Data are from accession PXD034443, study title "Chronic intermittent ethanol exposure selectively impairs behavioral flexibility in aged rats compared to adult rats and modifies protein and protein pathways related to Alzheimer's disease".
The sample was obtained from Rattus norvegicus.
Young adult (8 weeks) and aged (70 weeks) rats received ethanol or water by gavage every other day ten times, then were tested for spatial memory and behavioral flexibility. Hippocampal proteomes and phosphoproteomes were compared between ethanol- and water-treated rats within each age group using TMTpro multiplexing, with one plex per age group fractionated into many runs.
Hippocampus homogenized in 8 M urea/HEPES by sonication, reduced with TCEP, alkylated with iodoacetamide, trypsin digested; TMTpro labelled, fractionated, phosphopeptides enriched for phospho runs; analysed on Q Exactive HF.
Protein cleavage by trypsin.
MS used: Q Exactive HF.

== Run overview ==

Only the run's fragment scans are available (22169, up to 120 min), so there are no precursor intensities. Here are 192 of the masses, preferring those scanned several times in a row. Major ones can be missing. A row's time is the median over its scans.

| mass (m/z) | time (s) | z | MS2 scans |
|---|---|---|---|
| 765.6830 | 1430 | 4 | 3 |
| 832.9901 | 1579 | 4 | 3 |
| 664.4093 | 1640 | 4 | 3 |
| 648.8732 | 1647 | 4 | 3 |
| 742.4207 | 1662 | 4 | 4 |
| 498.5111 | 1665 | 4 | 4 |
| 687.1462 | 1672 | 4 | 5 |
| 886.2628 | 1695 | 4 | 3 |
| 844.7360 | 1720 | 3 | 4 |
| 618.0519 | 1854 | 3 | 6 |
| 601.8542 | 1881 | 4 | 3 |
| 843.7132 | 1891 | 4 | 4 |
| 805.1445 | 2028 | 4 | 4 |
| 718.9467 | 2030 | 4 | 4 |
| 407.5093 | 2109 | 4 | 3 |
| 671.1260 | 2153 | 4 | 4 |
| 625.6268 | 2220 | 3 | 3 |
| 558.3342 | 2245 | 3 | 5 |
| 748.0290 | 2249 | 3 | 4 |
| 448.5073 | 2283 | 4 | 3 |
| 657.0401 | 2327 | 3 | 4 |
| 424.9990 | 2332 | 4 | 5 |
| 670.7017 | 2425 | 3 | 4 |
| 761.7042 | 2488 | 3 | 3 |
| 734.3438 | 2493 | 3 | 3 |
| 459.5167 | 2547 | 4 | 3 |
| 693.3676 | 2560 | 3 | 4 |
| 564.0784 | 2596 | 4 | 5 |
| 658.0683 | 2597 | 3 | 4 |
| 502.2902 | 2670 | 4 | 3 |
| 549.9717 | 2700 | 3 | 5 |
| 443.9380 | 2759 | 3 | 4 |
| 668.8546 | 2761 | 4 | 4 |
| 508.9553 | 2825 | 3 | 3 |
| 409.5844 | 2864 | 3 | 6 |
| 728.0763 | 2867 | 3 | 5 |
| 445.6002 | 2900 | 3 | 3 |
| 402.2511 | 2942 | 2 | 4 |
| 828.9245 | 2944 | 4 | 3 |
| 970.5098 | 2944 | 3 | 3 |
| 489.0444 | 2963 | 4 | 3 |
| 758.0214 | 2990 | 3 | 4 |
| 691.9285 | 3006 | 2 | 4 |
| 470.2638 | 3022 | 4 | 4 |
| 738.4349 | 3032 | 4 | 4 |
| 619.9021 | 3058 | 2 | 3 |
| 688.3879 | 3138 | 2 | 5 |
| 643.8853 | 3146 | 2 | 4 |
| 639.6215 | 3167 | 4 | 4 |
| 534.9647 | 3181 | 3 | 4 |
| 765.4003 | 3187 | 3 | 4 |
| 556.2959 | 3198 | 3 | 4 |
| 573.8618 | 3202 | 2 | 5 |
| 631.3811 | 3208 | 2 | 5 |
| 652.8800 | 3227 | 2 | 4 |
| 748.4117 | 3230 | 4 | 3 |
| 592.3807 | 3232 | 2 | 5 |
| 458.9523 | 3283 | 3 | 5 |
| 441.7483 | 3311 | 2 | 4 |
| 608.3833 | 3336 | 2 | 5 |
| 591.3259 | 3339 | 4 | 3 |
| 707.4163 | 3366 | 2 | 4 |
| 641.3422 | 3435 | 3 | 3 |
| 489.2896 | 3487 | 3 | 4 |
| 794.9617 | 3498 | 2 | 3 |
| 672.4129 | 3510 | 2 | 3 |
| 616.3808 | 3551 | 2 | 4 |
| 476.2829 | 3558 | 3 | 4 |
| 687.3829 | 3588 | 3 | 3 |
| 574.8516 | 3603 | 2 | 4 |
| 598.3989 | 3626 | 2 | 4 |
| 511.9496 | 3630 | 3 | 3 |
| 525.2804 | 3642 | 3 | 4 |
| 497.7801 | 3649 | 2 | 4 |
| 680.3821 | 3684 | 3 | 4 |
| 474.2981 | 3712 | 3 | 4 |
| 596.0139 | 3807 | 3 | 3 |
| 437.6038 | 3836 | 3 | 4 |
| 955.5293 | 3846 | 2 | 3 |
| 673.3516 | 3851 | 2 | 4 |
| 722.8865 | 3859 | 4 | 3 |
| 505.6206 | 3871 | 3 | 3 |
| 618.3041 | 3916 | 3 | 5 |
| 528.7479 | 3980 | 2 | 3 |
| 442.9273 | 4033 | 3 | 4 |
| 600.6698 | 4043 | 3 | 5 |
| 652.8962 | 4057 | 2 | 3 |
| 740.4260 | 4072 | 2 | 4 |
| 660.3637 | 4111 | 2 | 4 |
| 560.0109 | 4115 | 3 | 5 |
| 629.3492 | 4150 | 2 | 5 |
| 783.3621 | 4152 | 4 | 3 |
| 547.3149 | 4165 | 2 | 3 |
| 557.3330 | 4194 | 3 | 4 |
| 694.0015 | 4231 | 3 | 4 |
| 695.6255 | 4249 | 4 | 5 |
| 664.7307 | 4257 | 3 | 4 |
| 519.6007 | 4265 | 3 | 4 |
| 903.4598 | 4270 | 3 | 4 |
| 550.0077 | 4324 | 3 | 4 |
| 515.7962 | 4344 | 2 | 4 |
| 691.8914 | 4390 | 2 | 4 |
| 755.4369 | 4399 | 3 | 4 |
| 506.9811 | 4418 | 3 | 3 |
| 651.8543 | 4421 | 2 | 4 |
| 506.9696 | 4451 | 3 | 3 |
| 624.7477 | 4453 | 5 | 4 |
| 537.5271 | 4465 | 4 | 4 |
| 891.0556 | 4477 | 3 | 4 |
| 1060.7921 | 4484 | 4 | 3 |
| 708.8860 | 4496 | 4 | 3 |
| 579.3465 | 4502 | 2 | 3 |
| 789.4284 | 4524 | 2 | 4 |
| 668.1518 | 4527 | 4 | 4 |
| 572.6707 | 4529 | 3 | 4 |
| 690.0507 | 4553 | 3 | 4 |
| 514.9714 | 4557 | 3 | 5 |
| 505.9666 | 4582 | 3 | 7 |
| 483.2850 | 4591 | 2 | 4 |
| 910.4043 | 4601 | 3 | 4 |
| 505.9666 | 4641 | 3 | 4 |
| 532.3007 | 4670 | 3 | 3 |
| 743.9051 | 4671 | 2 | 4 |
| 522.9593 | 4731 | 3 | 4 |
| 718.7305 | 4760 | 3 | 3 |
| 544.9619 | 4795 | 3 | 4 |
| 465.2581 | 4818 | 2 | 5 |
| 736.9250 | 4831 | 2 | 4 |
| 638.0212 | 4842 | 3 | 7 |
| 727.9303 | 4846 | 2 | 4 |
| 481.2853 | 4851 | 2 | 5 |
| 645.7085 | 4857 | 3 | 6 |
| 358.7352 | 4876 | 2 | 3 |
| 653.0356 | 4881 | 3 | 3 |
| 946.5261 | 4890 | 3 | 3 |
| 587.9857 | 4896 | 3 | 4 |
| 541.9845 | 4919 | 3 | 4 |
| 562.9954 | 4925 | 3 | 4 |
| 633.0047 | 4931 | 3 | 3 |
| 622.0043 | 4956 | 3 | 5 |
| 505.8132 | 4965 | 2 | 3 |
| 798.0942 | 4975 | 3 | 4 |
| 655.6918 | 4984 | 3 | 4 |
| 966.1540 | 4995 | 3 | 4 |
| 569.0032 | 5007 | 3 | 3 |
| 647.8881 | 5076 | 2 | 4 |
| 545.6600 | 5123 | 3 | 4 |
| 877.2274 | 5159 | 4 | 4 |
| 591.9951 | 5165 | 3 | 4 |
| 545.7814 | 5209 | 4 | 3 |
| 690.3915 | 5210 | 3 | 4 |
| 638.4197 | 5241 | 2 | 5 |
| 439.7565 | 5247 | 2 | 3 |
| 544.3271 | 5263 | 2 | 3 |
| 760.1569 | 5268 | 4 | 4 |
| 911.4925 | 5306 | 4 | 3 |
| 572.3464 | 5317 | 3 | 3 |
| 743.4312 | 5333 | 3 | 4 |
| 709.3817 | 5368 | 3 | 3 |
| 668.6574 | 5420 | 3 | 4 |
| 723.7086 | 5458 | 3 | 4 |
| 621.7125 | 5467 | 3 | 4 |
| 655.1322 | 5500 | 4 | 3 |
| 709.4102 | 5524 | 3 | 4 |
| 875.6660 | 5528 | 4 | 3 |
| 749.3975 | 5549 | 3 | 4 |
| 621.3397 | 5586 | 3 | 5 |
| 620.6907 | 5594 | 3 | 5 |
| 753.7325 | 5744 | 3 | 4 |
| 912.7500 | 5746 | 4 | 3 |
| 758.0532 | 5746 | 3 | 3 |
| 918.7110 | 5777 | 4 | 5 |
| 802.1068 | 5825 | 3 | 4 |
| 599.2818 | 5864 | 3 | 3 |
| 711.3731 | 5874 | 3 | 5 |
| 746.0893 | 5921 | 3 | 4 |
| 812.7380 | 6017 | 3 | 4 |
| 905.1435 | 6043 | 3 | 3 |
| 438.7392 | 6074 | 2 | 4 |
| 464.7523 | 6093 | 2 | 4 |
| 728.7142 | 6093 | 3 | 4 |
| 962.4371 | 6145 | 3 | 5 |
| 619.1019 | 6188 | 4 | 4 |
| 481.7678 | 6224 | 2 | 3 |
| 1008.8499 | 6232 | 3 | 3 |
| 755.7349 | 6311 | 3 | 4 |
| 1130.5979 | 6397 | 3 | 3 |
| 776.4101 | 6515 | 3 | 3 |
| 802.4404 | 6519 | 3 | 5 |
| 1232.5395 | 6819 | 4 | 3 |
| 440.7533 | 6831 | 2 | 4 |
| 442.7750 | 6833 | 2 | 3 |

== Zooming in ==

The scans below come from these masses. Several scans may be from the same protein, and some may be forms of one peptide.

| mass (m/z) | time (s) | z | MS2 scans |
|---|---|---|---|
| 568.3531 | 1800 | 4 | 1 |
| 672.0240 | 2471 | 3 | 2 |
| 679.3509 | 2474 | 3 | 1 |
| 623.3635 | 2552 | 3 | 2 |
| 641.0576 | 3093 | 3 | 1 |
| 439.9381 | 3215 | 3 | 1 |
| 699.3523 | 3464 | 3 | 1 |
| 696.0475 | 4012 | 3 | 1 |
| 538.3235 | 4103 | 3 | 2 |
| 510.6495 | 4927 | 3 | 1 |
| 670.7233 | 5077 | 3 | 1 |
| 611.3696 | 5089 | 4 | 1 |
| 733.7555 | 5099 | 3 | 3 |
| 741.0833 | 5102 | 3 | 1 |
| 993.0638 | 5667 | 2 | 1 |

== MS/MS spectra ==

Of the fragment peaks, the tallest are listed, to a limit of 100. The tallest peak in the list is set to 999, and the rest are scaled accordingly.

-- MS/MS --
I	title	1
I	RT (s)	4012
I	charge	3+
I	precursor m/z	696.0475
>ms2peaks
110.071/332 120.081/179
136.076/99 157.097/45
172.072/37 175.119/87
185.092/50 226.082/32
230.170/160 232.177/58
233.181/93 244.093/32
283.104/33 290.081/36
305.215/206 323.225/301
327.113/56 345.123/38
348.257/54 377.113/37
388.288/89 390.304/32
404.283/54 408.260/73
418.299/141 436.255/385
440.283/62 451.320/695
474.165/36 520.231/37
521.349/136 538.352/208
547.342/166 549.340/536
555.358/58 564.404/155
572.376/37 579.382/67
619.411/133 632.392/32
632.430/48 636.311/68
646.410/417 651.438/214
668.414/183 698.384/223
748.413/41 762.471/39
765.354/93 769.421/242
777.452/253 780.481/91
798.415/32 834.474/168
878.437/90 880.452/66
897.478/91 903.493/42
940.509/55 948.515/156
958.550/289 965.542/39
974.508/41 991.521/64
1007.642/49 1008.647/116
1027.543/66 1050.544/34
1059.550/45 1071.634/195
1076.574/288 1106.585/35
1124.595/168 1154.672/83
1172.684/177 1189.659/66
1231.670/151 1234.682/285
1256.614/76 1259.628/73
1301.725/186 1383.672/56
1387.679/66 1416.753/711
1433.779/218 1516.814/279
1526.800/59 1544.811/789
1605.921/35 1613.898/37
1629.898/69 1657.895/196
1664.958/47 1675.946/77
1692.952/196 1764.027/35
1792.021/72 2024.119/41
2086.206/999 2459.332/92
Labelled peaks: y1 (451.320), y2 (538.352), y3 (698.384), y4 (769.421), y5 (897.478), b1 (418.299), b2 (547.342), b3 (646.410), b4 (777.452), b5 (834.474), b6 (948.515), b7 (1076.574), b8 (1189.659), y5-17 (880.452), b7-17 (1059.550), a1 (390.304), intact tag (305.215)
Match: [TMTpro]-LEVMGNQLQAC[Carbamidomethyl]SK[TMTpro], high, 99%

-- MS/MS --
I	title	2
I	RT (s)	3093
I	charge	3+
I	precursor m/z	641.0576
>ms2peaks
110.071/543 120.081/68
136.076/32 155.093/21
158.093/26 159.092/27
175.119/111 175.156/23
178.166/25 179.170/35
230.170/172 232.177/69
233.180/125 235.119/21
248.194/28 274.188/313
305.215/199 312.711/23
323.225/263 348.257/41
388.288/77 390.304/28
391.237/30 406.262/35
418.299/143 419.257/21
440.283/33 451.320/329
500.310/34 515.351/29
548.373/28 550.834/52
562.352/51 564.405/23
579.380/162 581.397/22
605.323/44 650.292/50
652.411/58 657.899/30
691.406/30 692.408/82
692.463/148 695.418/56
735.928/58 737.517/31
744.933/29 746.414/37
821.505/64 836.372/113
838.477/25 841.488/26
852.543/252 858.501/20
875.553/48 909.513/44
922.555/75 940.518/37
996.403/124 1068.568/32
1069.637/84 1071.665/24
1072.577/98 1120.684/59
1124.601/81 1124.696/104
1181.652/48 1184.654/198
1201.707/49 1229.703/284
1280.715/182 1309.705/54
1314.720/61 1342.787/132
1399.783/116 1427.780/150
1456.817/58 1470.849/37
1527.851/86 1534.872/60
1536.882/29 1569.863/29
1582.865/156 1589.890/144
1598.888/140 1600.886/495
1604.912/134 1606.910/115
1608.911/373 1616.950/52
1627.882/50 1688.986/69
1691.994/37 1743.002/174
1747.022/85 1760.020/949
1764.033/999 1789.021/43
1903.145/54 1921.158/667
Labelled peaks: y1 (451.320), y2 (579.380), y3 (692.463), y4 (821.505), y5 (922.555), y7 (1184.654), b1 (737.517), b2 (852.543), b3^2+ (500.310), b4^2+ (550.834), b5 (1229.703), b6 (1342.787), b7 (1470.849), b7^2+ (735.928), y2-17 (562.352), a5 (1201.707), precursor (1921.158), F immonium (120.081), intact tag (305.215)
Match: [TMTpro]-K[TMTpro]DFTELQK[TMTpro], high, 99%

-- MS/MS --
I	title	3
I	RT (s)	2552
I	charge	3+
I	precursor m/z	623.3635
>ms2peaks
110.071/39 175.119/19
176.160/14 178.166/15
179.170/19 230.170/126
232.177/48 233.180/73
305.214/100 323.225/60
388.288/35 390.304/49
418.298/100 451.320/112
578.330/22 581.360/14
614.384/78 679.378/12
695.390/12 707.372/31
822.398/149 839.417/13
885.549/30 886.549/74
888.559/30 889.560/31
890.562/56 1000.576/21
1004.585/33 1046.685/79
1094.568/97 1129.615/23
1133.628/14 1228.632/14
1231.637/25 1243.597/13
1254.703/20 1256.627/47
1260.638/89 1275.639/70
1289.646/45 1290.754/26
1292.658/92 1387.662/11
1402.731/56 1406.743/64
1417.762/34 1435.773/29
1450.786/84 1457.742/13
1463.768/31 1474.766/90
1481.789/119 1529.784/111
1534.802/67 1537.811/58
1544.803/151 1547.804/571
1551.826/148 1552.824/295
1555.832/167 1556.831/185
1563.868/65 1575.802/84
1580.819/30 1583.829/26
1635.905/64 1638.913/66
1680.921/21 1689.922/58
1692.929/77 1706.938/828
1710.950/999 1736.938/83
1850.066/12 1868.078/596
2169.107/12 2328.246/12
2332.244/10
Labelled peaks: y1 (451.320), y2 (614.384), y3 (1046.685), y4^2+ (581.360), y5 (1290.754), y6 (1450.786), b1 (418.298), b2 (578.330), b3 (707.372), b4 (822.398), b5 (1254.703), b6 (1417.762), a1 (390.304), a3 (679.378), precursor (1868.078), intact tag (305.214)
Match: [TMTpro]-LC[Carbamidomethyl]EDK[TMTpro]YK[TMTpro], fairly high, 90%

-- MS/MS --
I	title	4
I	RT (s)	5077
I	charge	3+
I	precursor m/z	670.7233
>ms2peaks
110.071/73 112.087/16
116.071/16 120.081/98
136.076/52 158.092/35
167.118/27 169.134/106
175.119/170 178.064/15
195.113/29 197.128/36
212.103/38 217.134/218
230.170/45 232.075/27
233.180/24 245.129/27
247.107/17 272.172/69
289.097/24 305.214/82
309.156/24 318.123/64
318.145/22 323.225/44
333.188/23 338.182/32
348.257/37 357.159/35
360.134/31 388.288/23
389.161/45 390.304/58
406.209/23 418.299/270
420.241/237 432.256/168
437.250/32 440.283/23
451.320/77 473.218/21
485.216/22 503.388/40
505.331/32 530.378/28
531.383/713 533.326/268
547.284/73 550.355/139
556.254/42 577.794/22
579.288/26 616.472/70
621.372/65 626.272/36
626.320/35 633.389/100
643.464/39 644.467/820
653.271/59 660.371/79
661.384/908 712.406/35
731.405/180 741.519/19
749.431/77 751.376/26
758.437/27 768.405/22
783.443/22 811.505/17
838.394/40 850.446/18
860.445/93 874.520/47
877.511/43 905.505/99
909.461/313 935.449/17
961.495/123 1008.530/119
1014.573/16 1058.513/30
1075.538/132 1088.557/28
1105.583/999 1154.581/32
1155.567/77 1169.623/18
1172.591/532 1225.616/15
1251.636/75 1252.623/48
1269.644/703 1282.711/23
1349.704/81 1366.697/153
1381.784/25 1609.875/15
Labelled peaks: y1 (175.119), y3 (333.188), y4 (432.256), y5 (547.284), y6 (660.371), y7 (731.405), y8 (860.445), y9 (961.495), y10 (1075.538), y11 (1172.591), y12 (1269.644), y13 (1366.697), b1 (418.299), b2 (531.383), b3 (644.467), b4 (741.519), y1-17 (158.092), y10-17 (1058.513), y11-18 (1154.581), y11-17 (1155.567), y11-18^2+ (577.794), y12-18 (1251.636), y12-17 (1252.623), y12-18^2+ (626.320), a1 (390.304), a2 (503.388), a3 (616.472), internal PP-28 (167.118), internal PP (195.113), internal PN (212.103), internal PPN (309.156), internal PPPN (406.209), R-17 immonium (112.087), intact tag (305.214)
Match: [TMTpro]-LLIPPPNTEAIDVASR, high, 99%

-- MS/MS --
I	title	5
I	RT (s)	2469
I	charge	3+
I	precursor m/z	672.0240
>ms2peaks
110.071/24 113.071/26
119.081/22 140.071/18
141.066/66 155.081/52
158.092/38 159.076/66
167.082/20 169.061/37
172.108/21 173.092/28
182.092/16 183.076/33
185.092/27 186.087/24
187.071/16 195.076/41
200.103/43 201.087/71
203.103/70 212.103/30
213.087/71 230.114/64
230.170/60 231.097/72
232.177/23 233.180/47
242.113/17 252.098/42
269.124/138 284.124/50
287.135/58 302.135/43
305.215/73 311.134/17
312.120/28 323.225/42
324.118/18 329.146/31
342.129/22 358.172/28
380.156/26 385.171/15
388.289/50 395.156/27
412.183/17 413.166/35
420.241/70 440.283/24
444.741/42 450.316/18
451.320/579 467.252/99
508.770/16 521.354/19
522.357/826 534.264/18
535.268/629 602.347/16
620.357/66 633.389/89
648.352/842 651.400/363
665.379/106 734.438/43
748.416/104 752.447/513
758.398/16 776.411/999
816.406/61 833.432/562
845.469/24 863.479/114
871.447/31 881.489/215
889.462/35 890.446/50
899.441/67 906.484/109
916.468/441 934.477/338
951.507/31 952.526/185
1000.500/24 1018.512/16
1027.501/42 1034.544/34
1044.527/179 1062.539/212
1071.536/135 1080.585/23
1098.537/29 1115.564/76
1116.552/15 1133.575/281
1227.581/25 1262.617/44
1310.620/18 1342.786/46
Labelled peaks: y1 (451.320), y2 (522.357), y3 (651.400), y4 (752.447), y5 (881.489), y6 (952.526), y7 (1080.585), b1 (420.241), b2 (535.268), b3 (648.352), b4 (776.411), b5 (833.432), b6 (934.477), b7 (1062.539), b8 (1133.575), b9 (1262.617), y3-18 (633.389), y4-18 (734.438), y5-18 (863.479), b4-18 (758.398), b5-17 (816.406), b6-18 (916.468), b7-18 (1044.527), b8-18 (1115.564), b8-17 (1116.552), a3 (620.357), a4 (748.416), a6 (906.484), a7 (1034.544), internal GT-18 (141.066), internal QG-28 (158.092), internal GT (159.076), internal QA-28 (172.108), internal AE-28 (173.092), internal AE-18 (183.076), internal QG (186.087), internal QA (200.103), internal AE (201.087), internal ET-28 (203.103), internal TQ-18 (212.103), internal ET-18 (213.087), internal TQ (230.114), internal ET (231.097), internal QGT-18 (269.124), internal AET-18 (284.124), internal QGT (287.135), internal AET (302.135), internal QAE-18 (311.134), internal QAE (329.146), internal GTQA (358.172), intact tag (305.215)
Match: [TMTpro]-DDLQGTQAETEAK[TMTpro], high, 99%

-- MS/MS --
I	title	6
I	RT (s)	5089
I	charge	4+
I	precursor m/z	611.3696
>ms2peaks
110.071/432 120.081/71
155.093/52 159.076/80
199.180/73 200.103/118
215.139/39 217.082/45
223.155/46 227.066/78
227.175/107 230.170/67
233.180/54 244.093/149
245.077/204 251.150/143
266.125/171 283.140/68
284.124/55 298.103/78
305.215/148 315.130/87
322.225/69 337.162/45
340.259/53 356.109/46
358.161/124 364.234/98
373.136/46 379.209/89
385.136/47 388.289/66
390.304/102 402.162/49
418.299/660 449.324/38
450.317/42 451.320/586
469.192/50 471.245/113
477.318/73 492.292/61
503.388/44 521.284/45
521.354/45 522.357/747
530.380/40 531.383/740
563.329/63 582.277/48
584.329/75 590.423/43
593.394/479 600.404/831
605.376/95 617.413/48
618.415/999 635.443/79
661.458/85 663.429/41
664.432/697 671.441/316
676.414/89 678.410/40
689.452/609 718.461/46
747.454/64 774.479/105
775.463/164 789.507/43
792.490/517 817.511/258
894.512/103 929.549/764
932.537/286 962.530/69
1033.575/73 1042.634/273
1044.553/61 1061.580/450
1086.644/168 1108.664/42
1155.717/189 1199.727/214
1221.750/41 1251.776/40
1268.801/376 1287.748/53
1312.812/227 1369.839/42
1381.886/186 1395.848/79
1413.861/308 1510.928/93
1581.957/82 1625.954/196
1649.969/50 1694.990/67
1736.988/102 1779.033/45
Labelled peaks: y1 (451.320), y2 (522.357), y3 (593.394), y4 (664.432), y5 (792.490), y6 (929.549), y7 (1042.634), y8 (1155.717), y9 (1268.801), y10 (1381.886), y11 (1510.928), y12 (1625.954), b1 (418.299), b2 (531.383), b3 (618.415), b4 (689.452), b5 (817.511), b6 (932.537), b7 (1061.580), b9 (1287.748), b13 (1779.033), y5-17 (775.463), y9-17 (1251.776), y11-17^2+ (747.454), y13-17 (1736.988), b3-18 (600.404), b4-18 (671.441), b7-17 (1044.553), a1 (390.304), a2 (503.388), a3 (590.423), a4 (661.458), internal SA (159.076), internal IL-28 (199.180), internal AQ (200.103), internal DE-28 (217.082), internal LH-28 (223.155), internal DE-18 (227.066), internal IL (227.175), internal QD (244.093), internal DE (245.077), internal LH (251.150), internal HQ (266.125), internal AQD (315.130), internal HQA (337.162), internal ILL (340.259), internal DEI (358.161), internal LLH (364.234), internal QDE (373.136), internal LHQ (379.209), internal SAQD (402.162), internal DEIL (471.245), internal LLLH (477.318), internal LLHQ (492.292), H immonium (110.071), intact tag (305.215)
Match: [TMTpro]-LLSAQDEILLLHQAAAK[TMTpro], high, 99%

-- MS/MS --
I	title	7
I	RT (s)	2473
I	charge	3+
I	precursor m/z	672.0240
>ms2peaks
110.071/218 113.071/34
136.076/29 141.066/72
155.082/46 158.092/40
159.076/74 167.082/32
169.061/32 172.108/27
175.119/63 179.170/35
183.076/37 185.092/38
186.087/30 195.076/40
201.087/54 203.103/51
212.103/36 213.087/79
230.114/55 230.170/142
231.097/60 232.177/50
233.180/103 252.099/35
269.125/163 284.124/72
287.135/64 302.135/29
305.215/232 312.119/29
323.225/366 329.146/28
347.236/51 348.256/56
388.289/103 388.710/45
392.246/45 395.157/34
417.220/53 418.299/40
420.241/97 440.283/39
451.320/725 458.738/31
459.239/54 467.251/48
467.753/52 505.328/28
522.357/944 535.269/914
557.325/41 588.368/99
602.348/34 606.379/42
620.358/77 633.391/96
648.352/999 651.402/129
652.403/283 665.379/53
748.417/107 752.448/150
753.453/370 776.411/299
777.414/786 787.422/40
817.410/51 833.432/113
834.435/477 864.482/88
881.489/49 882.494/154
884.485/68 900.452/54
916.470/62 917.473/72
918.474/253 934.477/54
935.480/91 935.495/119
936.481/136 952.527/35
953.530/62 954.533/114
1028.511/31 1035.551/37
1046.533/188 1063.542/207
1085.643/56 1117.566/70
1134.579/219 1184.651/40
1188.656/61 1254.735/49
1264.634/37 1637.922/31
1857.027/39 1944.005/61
Same precursor as scan 5 and at about the same time. Recurring here: that scan's b5, b6, y1, y2, y3, y4, y5 and y6.
Labelled peaks: y1 (451.320), y2 (522.357), y3 (651.402), y4 (752.448), y5 (881.489), y6 (952.527), b1 (420.241), b2 (535.269), b3 (648.352), b4 (776.411), b5 (833.432), b6 (934.477), y2-17 (505.328), y3-18 (633.391), y6-17 (935.495), b6-18 (916.470), a1 (392.246), a3 (620.358), a4 (748.417), internal GT-18 (141.066), internal QG-28 (158.092), internal GT (159.076), internal AE-18 (183.076), internal QG (186.087), internal AE (201.087), internal ET-28 (203.103), internal TQ-18 (212.103), internal ET-18 (213.087), internal TQ (230.114), internal ET (231.097), internal QGT-18 (269.125), internal AET-18 (284.124), internal QGT (287.135), internal AET (302.135), internal QAE (329.146), intact tag (305.215), b6-18 13C (917.473)
Match: [TMTpro]-DDLQGTQAETEAK[TMTpro], high, 99%

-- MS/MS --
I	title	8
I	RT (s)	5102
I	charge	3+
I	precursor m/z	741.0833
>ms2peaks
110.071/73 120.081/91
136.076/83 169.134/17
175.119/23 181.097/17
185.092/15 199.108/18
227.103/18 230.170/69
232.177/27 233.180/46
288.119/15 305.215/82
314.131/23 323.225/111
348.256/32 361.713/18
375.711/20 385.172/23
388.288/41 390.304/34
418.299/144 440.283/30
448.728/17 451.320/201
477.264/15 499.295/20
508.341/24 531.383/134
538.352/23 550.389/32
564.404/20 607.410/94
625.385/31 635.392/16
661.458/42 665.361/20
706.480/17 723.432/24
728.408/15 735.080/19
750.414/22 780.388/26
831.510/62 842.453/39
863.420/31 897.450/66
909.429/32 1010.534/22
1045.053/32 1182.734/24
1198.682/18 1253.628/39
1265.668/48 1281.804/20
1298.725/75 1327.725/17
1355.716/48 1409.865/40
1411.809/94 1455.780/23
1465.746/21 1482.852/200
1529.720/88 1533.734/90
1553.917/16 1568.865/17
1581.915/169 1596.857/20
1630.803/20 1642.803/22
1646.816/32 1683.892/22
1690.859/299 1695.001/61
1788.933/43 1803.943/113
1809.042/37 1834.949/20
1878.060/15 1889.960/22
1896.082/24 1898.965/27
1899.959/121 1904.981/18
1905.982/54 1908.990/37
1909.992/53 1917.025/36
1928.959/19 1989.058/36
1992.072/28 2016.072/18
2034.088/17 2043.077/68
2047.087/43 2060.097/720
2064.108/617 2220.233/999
Labelled peaks: y1 (451.320), y2 (538.352), y3 (625.385), y8 (1265.668), y10 (1465.746), y12 (1690.859), y13 (1803.943), b1 (418.299), b2 (531.383), b9 (1355.716), b11 (1596.857), b12 (1683.892), a1 (390.304), a9 (1327.725), a11 (1568.865), precursor-18^3+ (735.080), F immonium (120.081), intact tag (305.215)
Match: [TMTpro]-LLPQAETFEQLSSK[TMTpro] with a sodium ion in place of a proton (+21.982 Da) (unlocalised), fairly high, 90%

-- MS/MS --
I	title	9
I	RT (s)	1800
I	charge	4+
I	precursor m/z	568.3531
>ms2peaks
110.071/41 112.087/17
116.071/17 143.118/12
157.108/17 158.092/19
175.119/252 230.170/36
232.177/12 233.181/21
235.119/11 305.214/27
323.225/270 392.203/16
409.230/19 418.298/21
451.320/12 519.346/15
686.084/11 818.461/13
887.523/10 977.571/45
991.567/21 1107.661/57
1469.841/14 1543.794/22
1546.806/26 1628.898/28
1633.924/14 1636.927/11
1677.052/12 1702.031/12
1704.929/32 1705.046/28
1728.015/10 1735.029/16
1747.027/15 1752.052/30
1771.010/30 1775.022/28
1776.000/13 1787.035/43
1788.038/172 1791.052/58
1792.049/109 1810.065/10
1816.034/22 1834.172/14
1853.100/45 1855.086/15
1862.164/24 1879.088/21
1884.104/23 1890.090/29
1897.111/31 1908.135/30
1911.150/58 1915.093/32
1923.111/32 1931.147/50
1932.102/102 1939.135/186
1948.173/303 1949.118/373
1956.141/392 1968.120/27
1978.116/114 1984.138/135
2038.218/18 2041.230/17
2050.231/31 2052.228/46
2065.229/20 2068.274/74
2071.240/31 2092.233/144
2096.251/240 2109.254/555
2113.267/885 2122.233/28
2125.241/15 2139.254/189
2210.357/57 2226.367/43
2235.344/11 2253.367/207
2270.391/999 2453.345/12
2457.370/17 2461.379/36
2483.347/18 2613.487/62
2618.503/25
Labelled peaks: -
Match: unassigned

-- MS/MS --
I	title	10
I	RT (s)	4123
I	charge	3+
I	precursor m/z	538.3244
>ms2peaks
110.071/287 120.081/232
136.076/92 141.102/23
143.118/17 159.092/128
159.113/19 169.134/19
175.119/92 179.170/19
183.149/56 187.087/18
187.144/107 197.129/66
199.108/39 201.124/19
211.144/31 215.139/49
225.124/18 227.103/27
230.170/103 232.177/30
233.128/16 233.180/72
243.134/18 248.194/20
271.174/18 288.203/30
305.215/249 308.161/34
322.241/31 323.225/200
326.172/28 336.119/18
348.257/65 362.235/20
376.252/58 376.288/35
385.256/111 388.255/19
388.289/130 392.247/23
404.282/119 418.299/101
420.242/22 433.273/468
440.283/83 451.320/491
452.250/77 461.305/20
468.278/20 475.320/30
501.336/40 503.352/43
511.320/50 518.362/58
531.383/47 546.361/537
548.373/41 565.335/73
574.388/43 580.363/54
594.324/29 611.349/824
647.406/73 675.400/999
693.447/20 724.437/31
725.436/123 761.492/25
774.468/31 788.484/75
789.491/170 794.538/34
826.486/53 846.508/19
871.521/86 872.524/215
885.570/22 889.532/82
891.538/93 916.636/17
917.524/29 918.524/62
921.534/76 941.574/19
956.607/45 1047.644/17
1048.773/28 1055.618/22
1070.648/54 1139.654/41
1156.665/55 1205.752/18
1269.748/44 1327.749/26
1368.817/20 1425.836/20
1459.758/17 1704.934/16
Labelled peaks: y1 (451.320), y2 (611.349), y3 (724.437), b1 (433.273), b2 (546.361), b3 (675.400), b4 (788.484), b5 (889.532), y2-17 (594.324), y5-17 (921.534), b5-18 (871.521), a2 (518.362), a3 (647.406), internal IT-28 (187.144), internal IT-18 (197.129), internal IT (215.139), internal IE-18 (225.124), internal IE (243.134), intact tag (305.215)
Match: [TMTpro]-QIEITIC[Carbamidomethyl]K[TMTpro], high, 99%

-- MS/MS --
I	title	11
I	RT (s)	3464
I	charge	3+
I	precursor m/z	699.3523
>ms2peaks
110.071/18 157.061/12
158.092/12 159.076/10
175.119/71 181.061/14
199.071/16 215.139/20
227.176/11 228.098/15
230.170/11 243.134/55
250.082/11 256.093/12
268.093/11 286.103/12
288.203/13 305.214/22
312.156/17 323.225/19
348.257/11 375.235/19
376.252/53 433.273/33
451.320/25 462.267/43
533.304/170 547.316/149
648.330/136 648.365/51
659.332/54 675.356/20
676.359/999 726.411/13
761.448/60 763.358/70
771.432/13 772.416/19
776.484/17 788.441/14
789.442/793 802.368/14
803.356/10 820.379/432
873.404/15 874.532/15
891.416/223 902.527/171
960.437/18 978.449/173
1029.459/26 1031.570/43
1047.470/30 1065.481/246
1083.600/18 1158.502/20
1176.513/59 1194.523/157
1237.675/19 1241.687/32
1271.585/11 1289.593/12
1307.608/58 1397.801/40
Labelled peaks: y1 (175.119), y2 (288.203), y3 (375.235), y4 (462.267), y5 (533.304), y6 (648.330), y7 (763.358), y8 (820.379), y9 (891.416), y10 (978.449), y11 (1065.481), y12 (1194.523), y13 (1307.608), b1 (376.252), b2 (433.273), b3 (547.316), b4 (676.359), b5 (789.442), b6 (902.527), b7 (1031.570), y1-17 (158.092), y8-18 (802.368), y8-17 (803.356), y9-18 (873.404), y10-18 (960.437), y11-18 (1047.470), y12-18 (1176.513), y13-18 (1289.593), b4-17 (659.332), b5-18 (771.432), b5-17 (772.416), a1 (348.257), a4 (648.365), a5 (761.448), a6 (874.532), internal SA (159.076), internal EL-28 (215.139), internal LL (227.176), internal EL (243.134), intact tag (305.214)
Match: [TMTpro]-AGNELLESSAGDDASSLR, high, 99%

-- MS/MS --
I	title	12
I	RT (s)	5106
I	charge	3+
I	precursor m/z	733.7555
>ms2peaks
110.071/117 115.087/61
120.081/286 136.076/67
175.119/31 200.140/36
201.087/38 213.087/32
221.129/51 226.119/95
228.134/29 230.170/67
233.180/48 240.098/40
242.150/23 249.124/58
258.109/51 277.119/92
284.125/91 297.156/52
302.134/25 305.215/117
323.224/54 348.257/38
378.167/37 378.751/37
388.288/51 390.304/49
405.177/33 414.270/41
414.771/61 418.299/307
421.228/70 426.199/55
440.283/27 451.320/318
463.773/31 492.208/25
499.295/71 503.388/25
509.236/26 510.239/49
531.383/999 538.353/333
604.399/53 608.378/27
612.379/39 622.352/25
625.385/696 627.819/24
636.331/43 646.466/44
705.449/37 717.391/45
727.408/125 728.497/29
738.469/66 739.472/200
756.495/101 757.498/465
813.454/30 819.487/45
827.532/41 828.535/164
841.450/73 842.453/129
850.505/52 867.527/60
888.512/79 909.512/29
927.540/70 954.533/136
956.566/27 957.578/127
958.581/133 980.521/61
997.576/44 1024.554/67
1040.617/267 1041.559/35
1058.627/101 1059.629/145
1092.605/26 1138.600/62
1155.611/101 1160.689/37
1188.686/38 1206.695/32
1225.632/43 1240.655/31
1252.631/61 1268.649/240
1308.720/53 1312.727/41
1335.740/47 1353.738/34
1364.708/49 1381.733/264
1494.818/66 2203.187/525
Against scan 8, this peptide measures about 21.98 Da lighter. Shared peaks include that scan's b1, b2, y1, y2 and y3.
Labelled peaks: y1 (451.320), y2 (538.353), y3 (625.385), y4 (738.469), y8^2+ (622.352), b1 (418.299), b2 (531.383), b4 (756.495), b5 (827.532), b6 (956.566), b4-17 (739.472), a1 (390.304), a2 (503.388), a4 (728.497), internal AET-18 (284.125), internal PQA (297.156), internal AET (302.134), internal ETF (378.167), internal FEQ (405.177), internal PQAE (426.199), F immonium (120.081), intact tag (305.215)
Match: [TMTpro]-LLPQAETFEQLSSK[TMTpro], high, 99%

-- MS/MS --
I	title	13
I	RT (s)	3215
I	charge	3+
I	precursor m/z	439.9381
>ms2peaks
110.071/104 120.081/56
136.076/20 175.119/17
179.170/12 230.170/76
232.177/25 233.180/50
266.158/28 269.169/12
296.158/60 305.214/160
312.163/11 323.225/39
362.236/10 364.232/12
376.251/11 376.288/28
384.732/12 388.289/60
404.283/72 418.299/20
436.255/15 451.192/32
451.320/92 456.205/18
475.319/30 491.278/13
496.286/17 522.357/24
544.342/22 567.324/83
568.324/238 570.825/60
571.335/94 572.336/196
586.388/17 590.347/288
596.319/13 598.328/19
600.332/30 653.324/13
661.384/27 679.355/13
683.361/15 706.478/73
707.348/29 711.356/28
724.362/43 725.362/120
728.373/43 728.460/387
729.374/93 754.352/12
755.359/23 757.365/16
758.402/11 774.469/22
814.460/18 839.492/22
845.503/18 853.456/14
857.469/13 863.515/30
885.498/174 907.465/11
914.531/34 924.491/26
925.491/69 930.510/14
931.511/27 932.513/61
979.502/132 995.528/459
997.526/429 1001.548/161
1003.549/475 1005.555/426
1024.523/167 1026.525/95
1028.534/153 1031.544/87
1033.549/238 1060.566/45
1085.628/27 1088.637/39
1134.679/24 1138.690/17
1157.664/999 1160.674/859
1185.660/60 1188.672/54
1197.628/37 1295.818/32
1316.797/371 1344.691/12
Labelled peaks: -
Match: no peptide assigned

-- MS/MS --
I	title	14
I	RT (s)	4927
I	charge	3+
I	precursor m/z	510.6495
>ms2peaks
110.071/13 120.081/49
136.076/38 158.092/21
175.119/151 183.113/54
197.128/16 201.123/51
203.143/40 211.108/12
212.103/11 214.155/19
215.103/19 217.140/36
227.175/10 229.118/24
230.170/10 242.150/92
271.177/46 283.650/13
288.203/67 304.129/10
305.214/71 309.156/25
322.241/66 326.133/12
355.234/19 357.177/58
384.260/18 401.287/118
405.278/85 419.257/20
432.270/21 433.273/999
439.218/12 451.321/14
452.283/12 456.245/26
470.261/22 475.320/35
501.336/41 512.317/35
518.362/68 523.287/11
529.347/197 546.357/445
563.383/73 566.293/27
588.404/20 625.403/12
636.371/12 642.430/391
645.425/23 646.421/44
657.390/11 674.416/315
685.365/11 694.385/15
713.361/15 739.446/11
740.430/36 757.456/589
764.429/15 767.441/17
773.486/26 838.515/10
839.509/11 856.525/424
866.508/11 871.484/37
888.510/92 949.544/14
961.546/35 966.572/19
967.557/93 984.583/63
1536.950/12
Labelled peaks: y1 (175.119), y2 (288.203), y3 (401.287), y4 (529.347), y5 (642.430), y6 (757.456), y7 (856.525), y8 (984.583), b1 (433.273), b2 (546.357), b3 (674.416), b4 (773.486), b5 (888.510), y1-17 (158.092), y2-17 (271.177), y3-17 (384.260), y4-17 (512.317), y5-17 (625.403), y6-18 (739.446), y6-17 (740.430), y7-18 (838.515), y8-18 (966.572), y8-17 (967.557), b3-17 (657.390), b5-17 (871.484), a1 (405.278), a2 (518.362), a3 (646.421), internal DL-28 (201.123), internal LQ-28 (214.155), internal VD (215.103), internal IL (227.175), internal DL (229.118), internal LQ (242.150), internal LQI (355.234), internal DLQ (357.177), internal LQVD (456.245), internal DLQI (470.261), intact tag (305.214)
Match: [TMTpro]-QLQVDLQILR, high, 99%

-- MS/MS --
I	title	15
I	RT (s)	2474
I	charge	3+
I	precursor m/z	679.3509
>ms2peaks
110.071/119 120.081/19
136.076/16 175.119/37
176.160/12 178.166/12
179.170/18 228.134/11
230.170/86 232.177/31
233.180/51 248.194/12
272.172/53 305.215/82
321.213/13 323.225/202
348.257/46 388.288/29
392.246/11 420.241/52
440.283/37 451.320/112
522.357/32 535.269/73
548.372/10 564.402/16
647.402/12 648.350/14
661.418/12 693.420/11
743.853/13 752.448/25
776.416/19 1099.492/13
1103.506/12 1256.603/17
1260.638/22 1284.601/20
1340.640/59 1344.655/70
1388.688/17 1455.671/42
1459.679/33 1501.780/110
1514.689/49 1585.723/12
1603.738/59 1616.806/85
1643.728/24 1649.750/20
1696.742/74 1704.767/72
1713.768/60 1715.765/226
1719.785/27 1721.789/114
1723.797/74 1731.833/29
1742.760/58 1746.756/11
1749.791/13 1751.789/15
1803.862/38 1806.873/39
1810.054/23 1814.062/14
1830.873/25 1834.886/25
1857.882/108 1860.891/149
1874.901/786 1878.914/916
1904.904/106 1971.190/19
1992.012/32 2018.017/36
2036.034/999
Labelled peaks: y1 (451.320), y2 (522.357), y4 (752.448), y9 (1260.638), y10 (1388.688), y11 (1501.780), y12 (1616.806), b1 (420.241), b2 (535.269), b3 (648.350), b4 (776.416), b9 (1284.601), b11 (1514.689), b12 (1585.723), a1 (392.246), a9 (1256.603), precursor (2036.034), intact tag (305.215)
Match: [TMTpro]-DDLQGTQAETEAK[TMTpro] + a sodium ion in place of a proton (+21.982 Da) (site open), low, 40%; alternatively something else, low, 60%

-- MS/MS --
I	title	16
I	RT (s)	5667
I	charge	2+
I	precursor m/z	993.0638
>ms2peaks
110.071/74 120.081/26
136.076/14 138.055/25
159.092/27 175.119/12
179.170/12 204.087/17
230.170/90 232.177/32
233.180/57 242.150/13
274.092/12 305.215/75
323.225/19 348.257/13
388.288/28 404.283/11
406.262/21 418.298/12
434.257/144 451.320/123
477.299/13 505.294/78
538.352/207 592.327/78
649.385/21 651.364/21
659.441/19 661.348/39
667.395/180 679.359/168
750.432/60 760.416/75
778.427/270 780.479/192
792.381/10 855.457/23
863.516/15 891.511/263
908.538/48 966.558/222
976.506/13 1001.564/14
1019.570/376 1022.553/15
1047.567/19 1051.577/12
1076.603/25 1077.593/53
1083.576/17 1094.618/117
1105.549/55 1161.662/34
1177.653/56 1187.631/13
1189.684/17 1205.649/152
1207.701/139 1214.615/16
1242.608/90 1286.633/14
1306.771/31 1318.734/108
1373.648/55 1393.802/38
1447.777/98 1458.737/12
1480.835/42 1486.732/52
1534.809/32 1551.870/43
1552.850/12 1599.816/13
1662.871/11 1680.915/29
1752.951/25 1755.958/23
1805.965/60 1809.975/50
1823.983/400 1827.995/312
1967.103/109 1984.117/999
Labelled peaks: y1 (451.320), y2 (538.352), y3 (667.395), y4 (780.479), y5 (966.558), y6 (1094.618), y7 (1207.701), y8 (1306.771), y9 (1393.802), y10 (1480.835), y11 (1551.870), b1 (434.257), b2 (505.294), b3 (592.327), b4 (679.359), b5 (778.427), b6 (891.511), b7 (1019.570), b8 (1205.649), b9 (1318.734), b10 (1447.777), b11 (1534.809), y3-18 (649.385), y6-18 (1076.603), y6-17 (1077.593), y7-18 (1189.684), b4-18 (661.348), b5-18 (760.416), b7-18 (1001.564), b8-18 (1187.631), a1 (406.262), a2 (477.299), a4 (651.364), a5 (750.432), a6 (863.516), a8 (1177.653), internal LQ (242.150), W immonium (159.092), intact tag (305.215)
Match: [TMTpro]-EASSVLQWLESK[TMTpro], high, 99%

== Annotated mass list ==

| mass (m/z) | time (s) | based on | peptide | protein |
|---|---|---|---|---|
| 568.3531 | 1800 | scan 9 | unassigned | - |
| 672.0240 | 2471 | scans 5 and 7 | [TMTpro]-DDLQGTQAETEAK[TMTpro] | Slmap |
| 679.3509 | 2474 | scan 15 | [TMTpro]-DDLQGTQAETEAK[TMTpro] + a sodium ion in place of a proton (+21.982 Da) (site open) (only a guess) | Slmap, if the peptide is right |
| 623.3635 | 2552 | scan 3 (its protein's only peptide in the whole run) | [TMTpro]-LC[Carbamidomethyl]EDK[TMTpro]YK[TMTpro] | Ccnyl1 (rests on one peptide) |
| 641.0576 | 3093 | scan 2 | [TMTpro]-K[TMTpro]DFTELQK[TMTpro] | Macf1 |
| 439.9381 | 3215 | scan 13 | unassigned | - |
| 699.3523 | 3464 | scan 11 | [TMTpro]-AGNELLESSAGDDASSLR | Macf1 |
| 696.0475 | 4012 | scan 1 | [TMTpro]-LEVMGNQLQAC[Carbamidomethyl]SK[TMTpro] | Slmap |
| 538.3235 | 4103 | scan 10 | [TMTpro]-QIEITIC[Carbamidomethyl]K[TMTpro] | Macf1 |
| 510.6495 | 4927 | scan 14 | [TMTpro]-QLQVDLQILR | Macf1 |
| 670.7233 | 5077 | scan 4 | [TMTpro]-LLIPPPNTEAIDVASR | Macf1 |
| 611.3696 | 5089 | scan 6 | [TMTpro]-LLSAQDEILLLHQAAAK[TMTpro] | Slmap |
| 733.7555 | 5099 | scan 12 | [TMTpro]-LLPQAETFEQLSSK[TMTpro] | Macf1 |
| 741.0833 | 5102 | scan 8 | [TMTpro]-LLPQAETFEQLSSK[TMTpro] plus a sodium ion in place of a proton (+21.982 Da), site not determined | Macf1 |
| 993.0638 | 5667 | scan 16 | [TMTpro]-EASSVLQWLESK[TMTpro] | Macf1 |

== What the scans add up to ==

- Scans 1, 5, 6 and 7: 3 peptides of Sarcolemmal membrane-associated protein (Slmap, P0C219). These scans cover residues 219-231, 510-522 and 605-621 of its 858 residues. Scan 15 may belong here too.
- Scans 2, 4, 8, 10, 11, 12, 14 and 16: 7 peptides of Microtubule-actin cross-linking factor 1 (Macf1, D3ZHV2). These scans cover residues 486-495, 881-888, 920-935, 2152-2165, 2239-2246, 2406-2417 and 4328-4345 of its 5430 residues.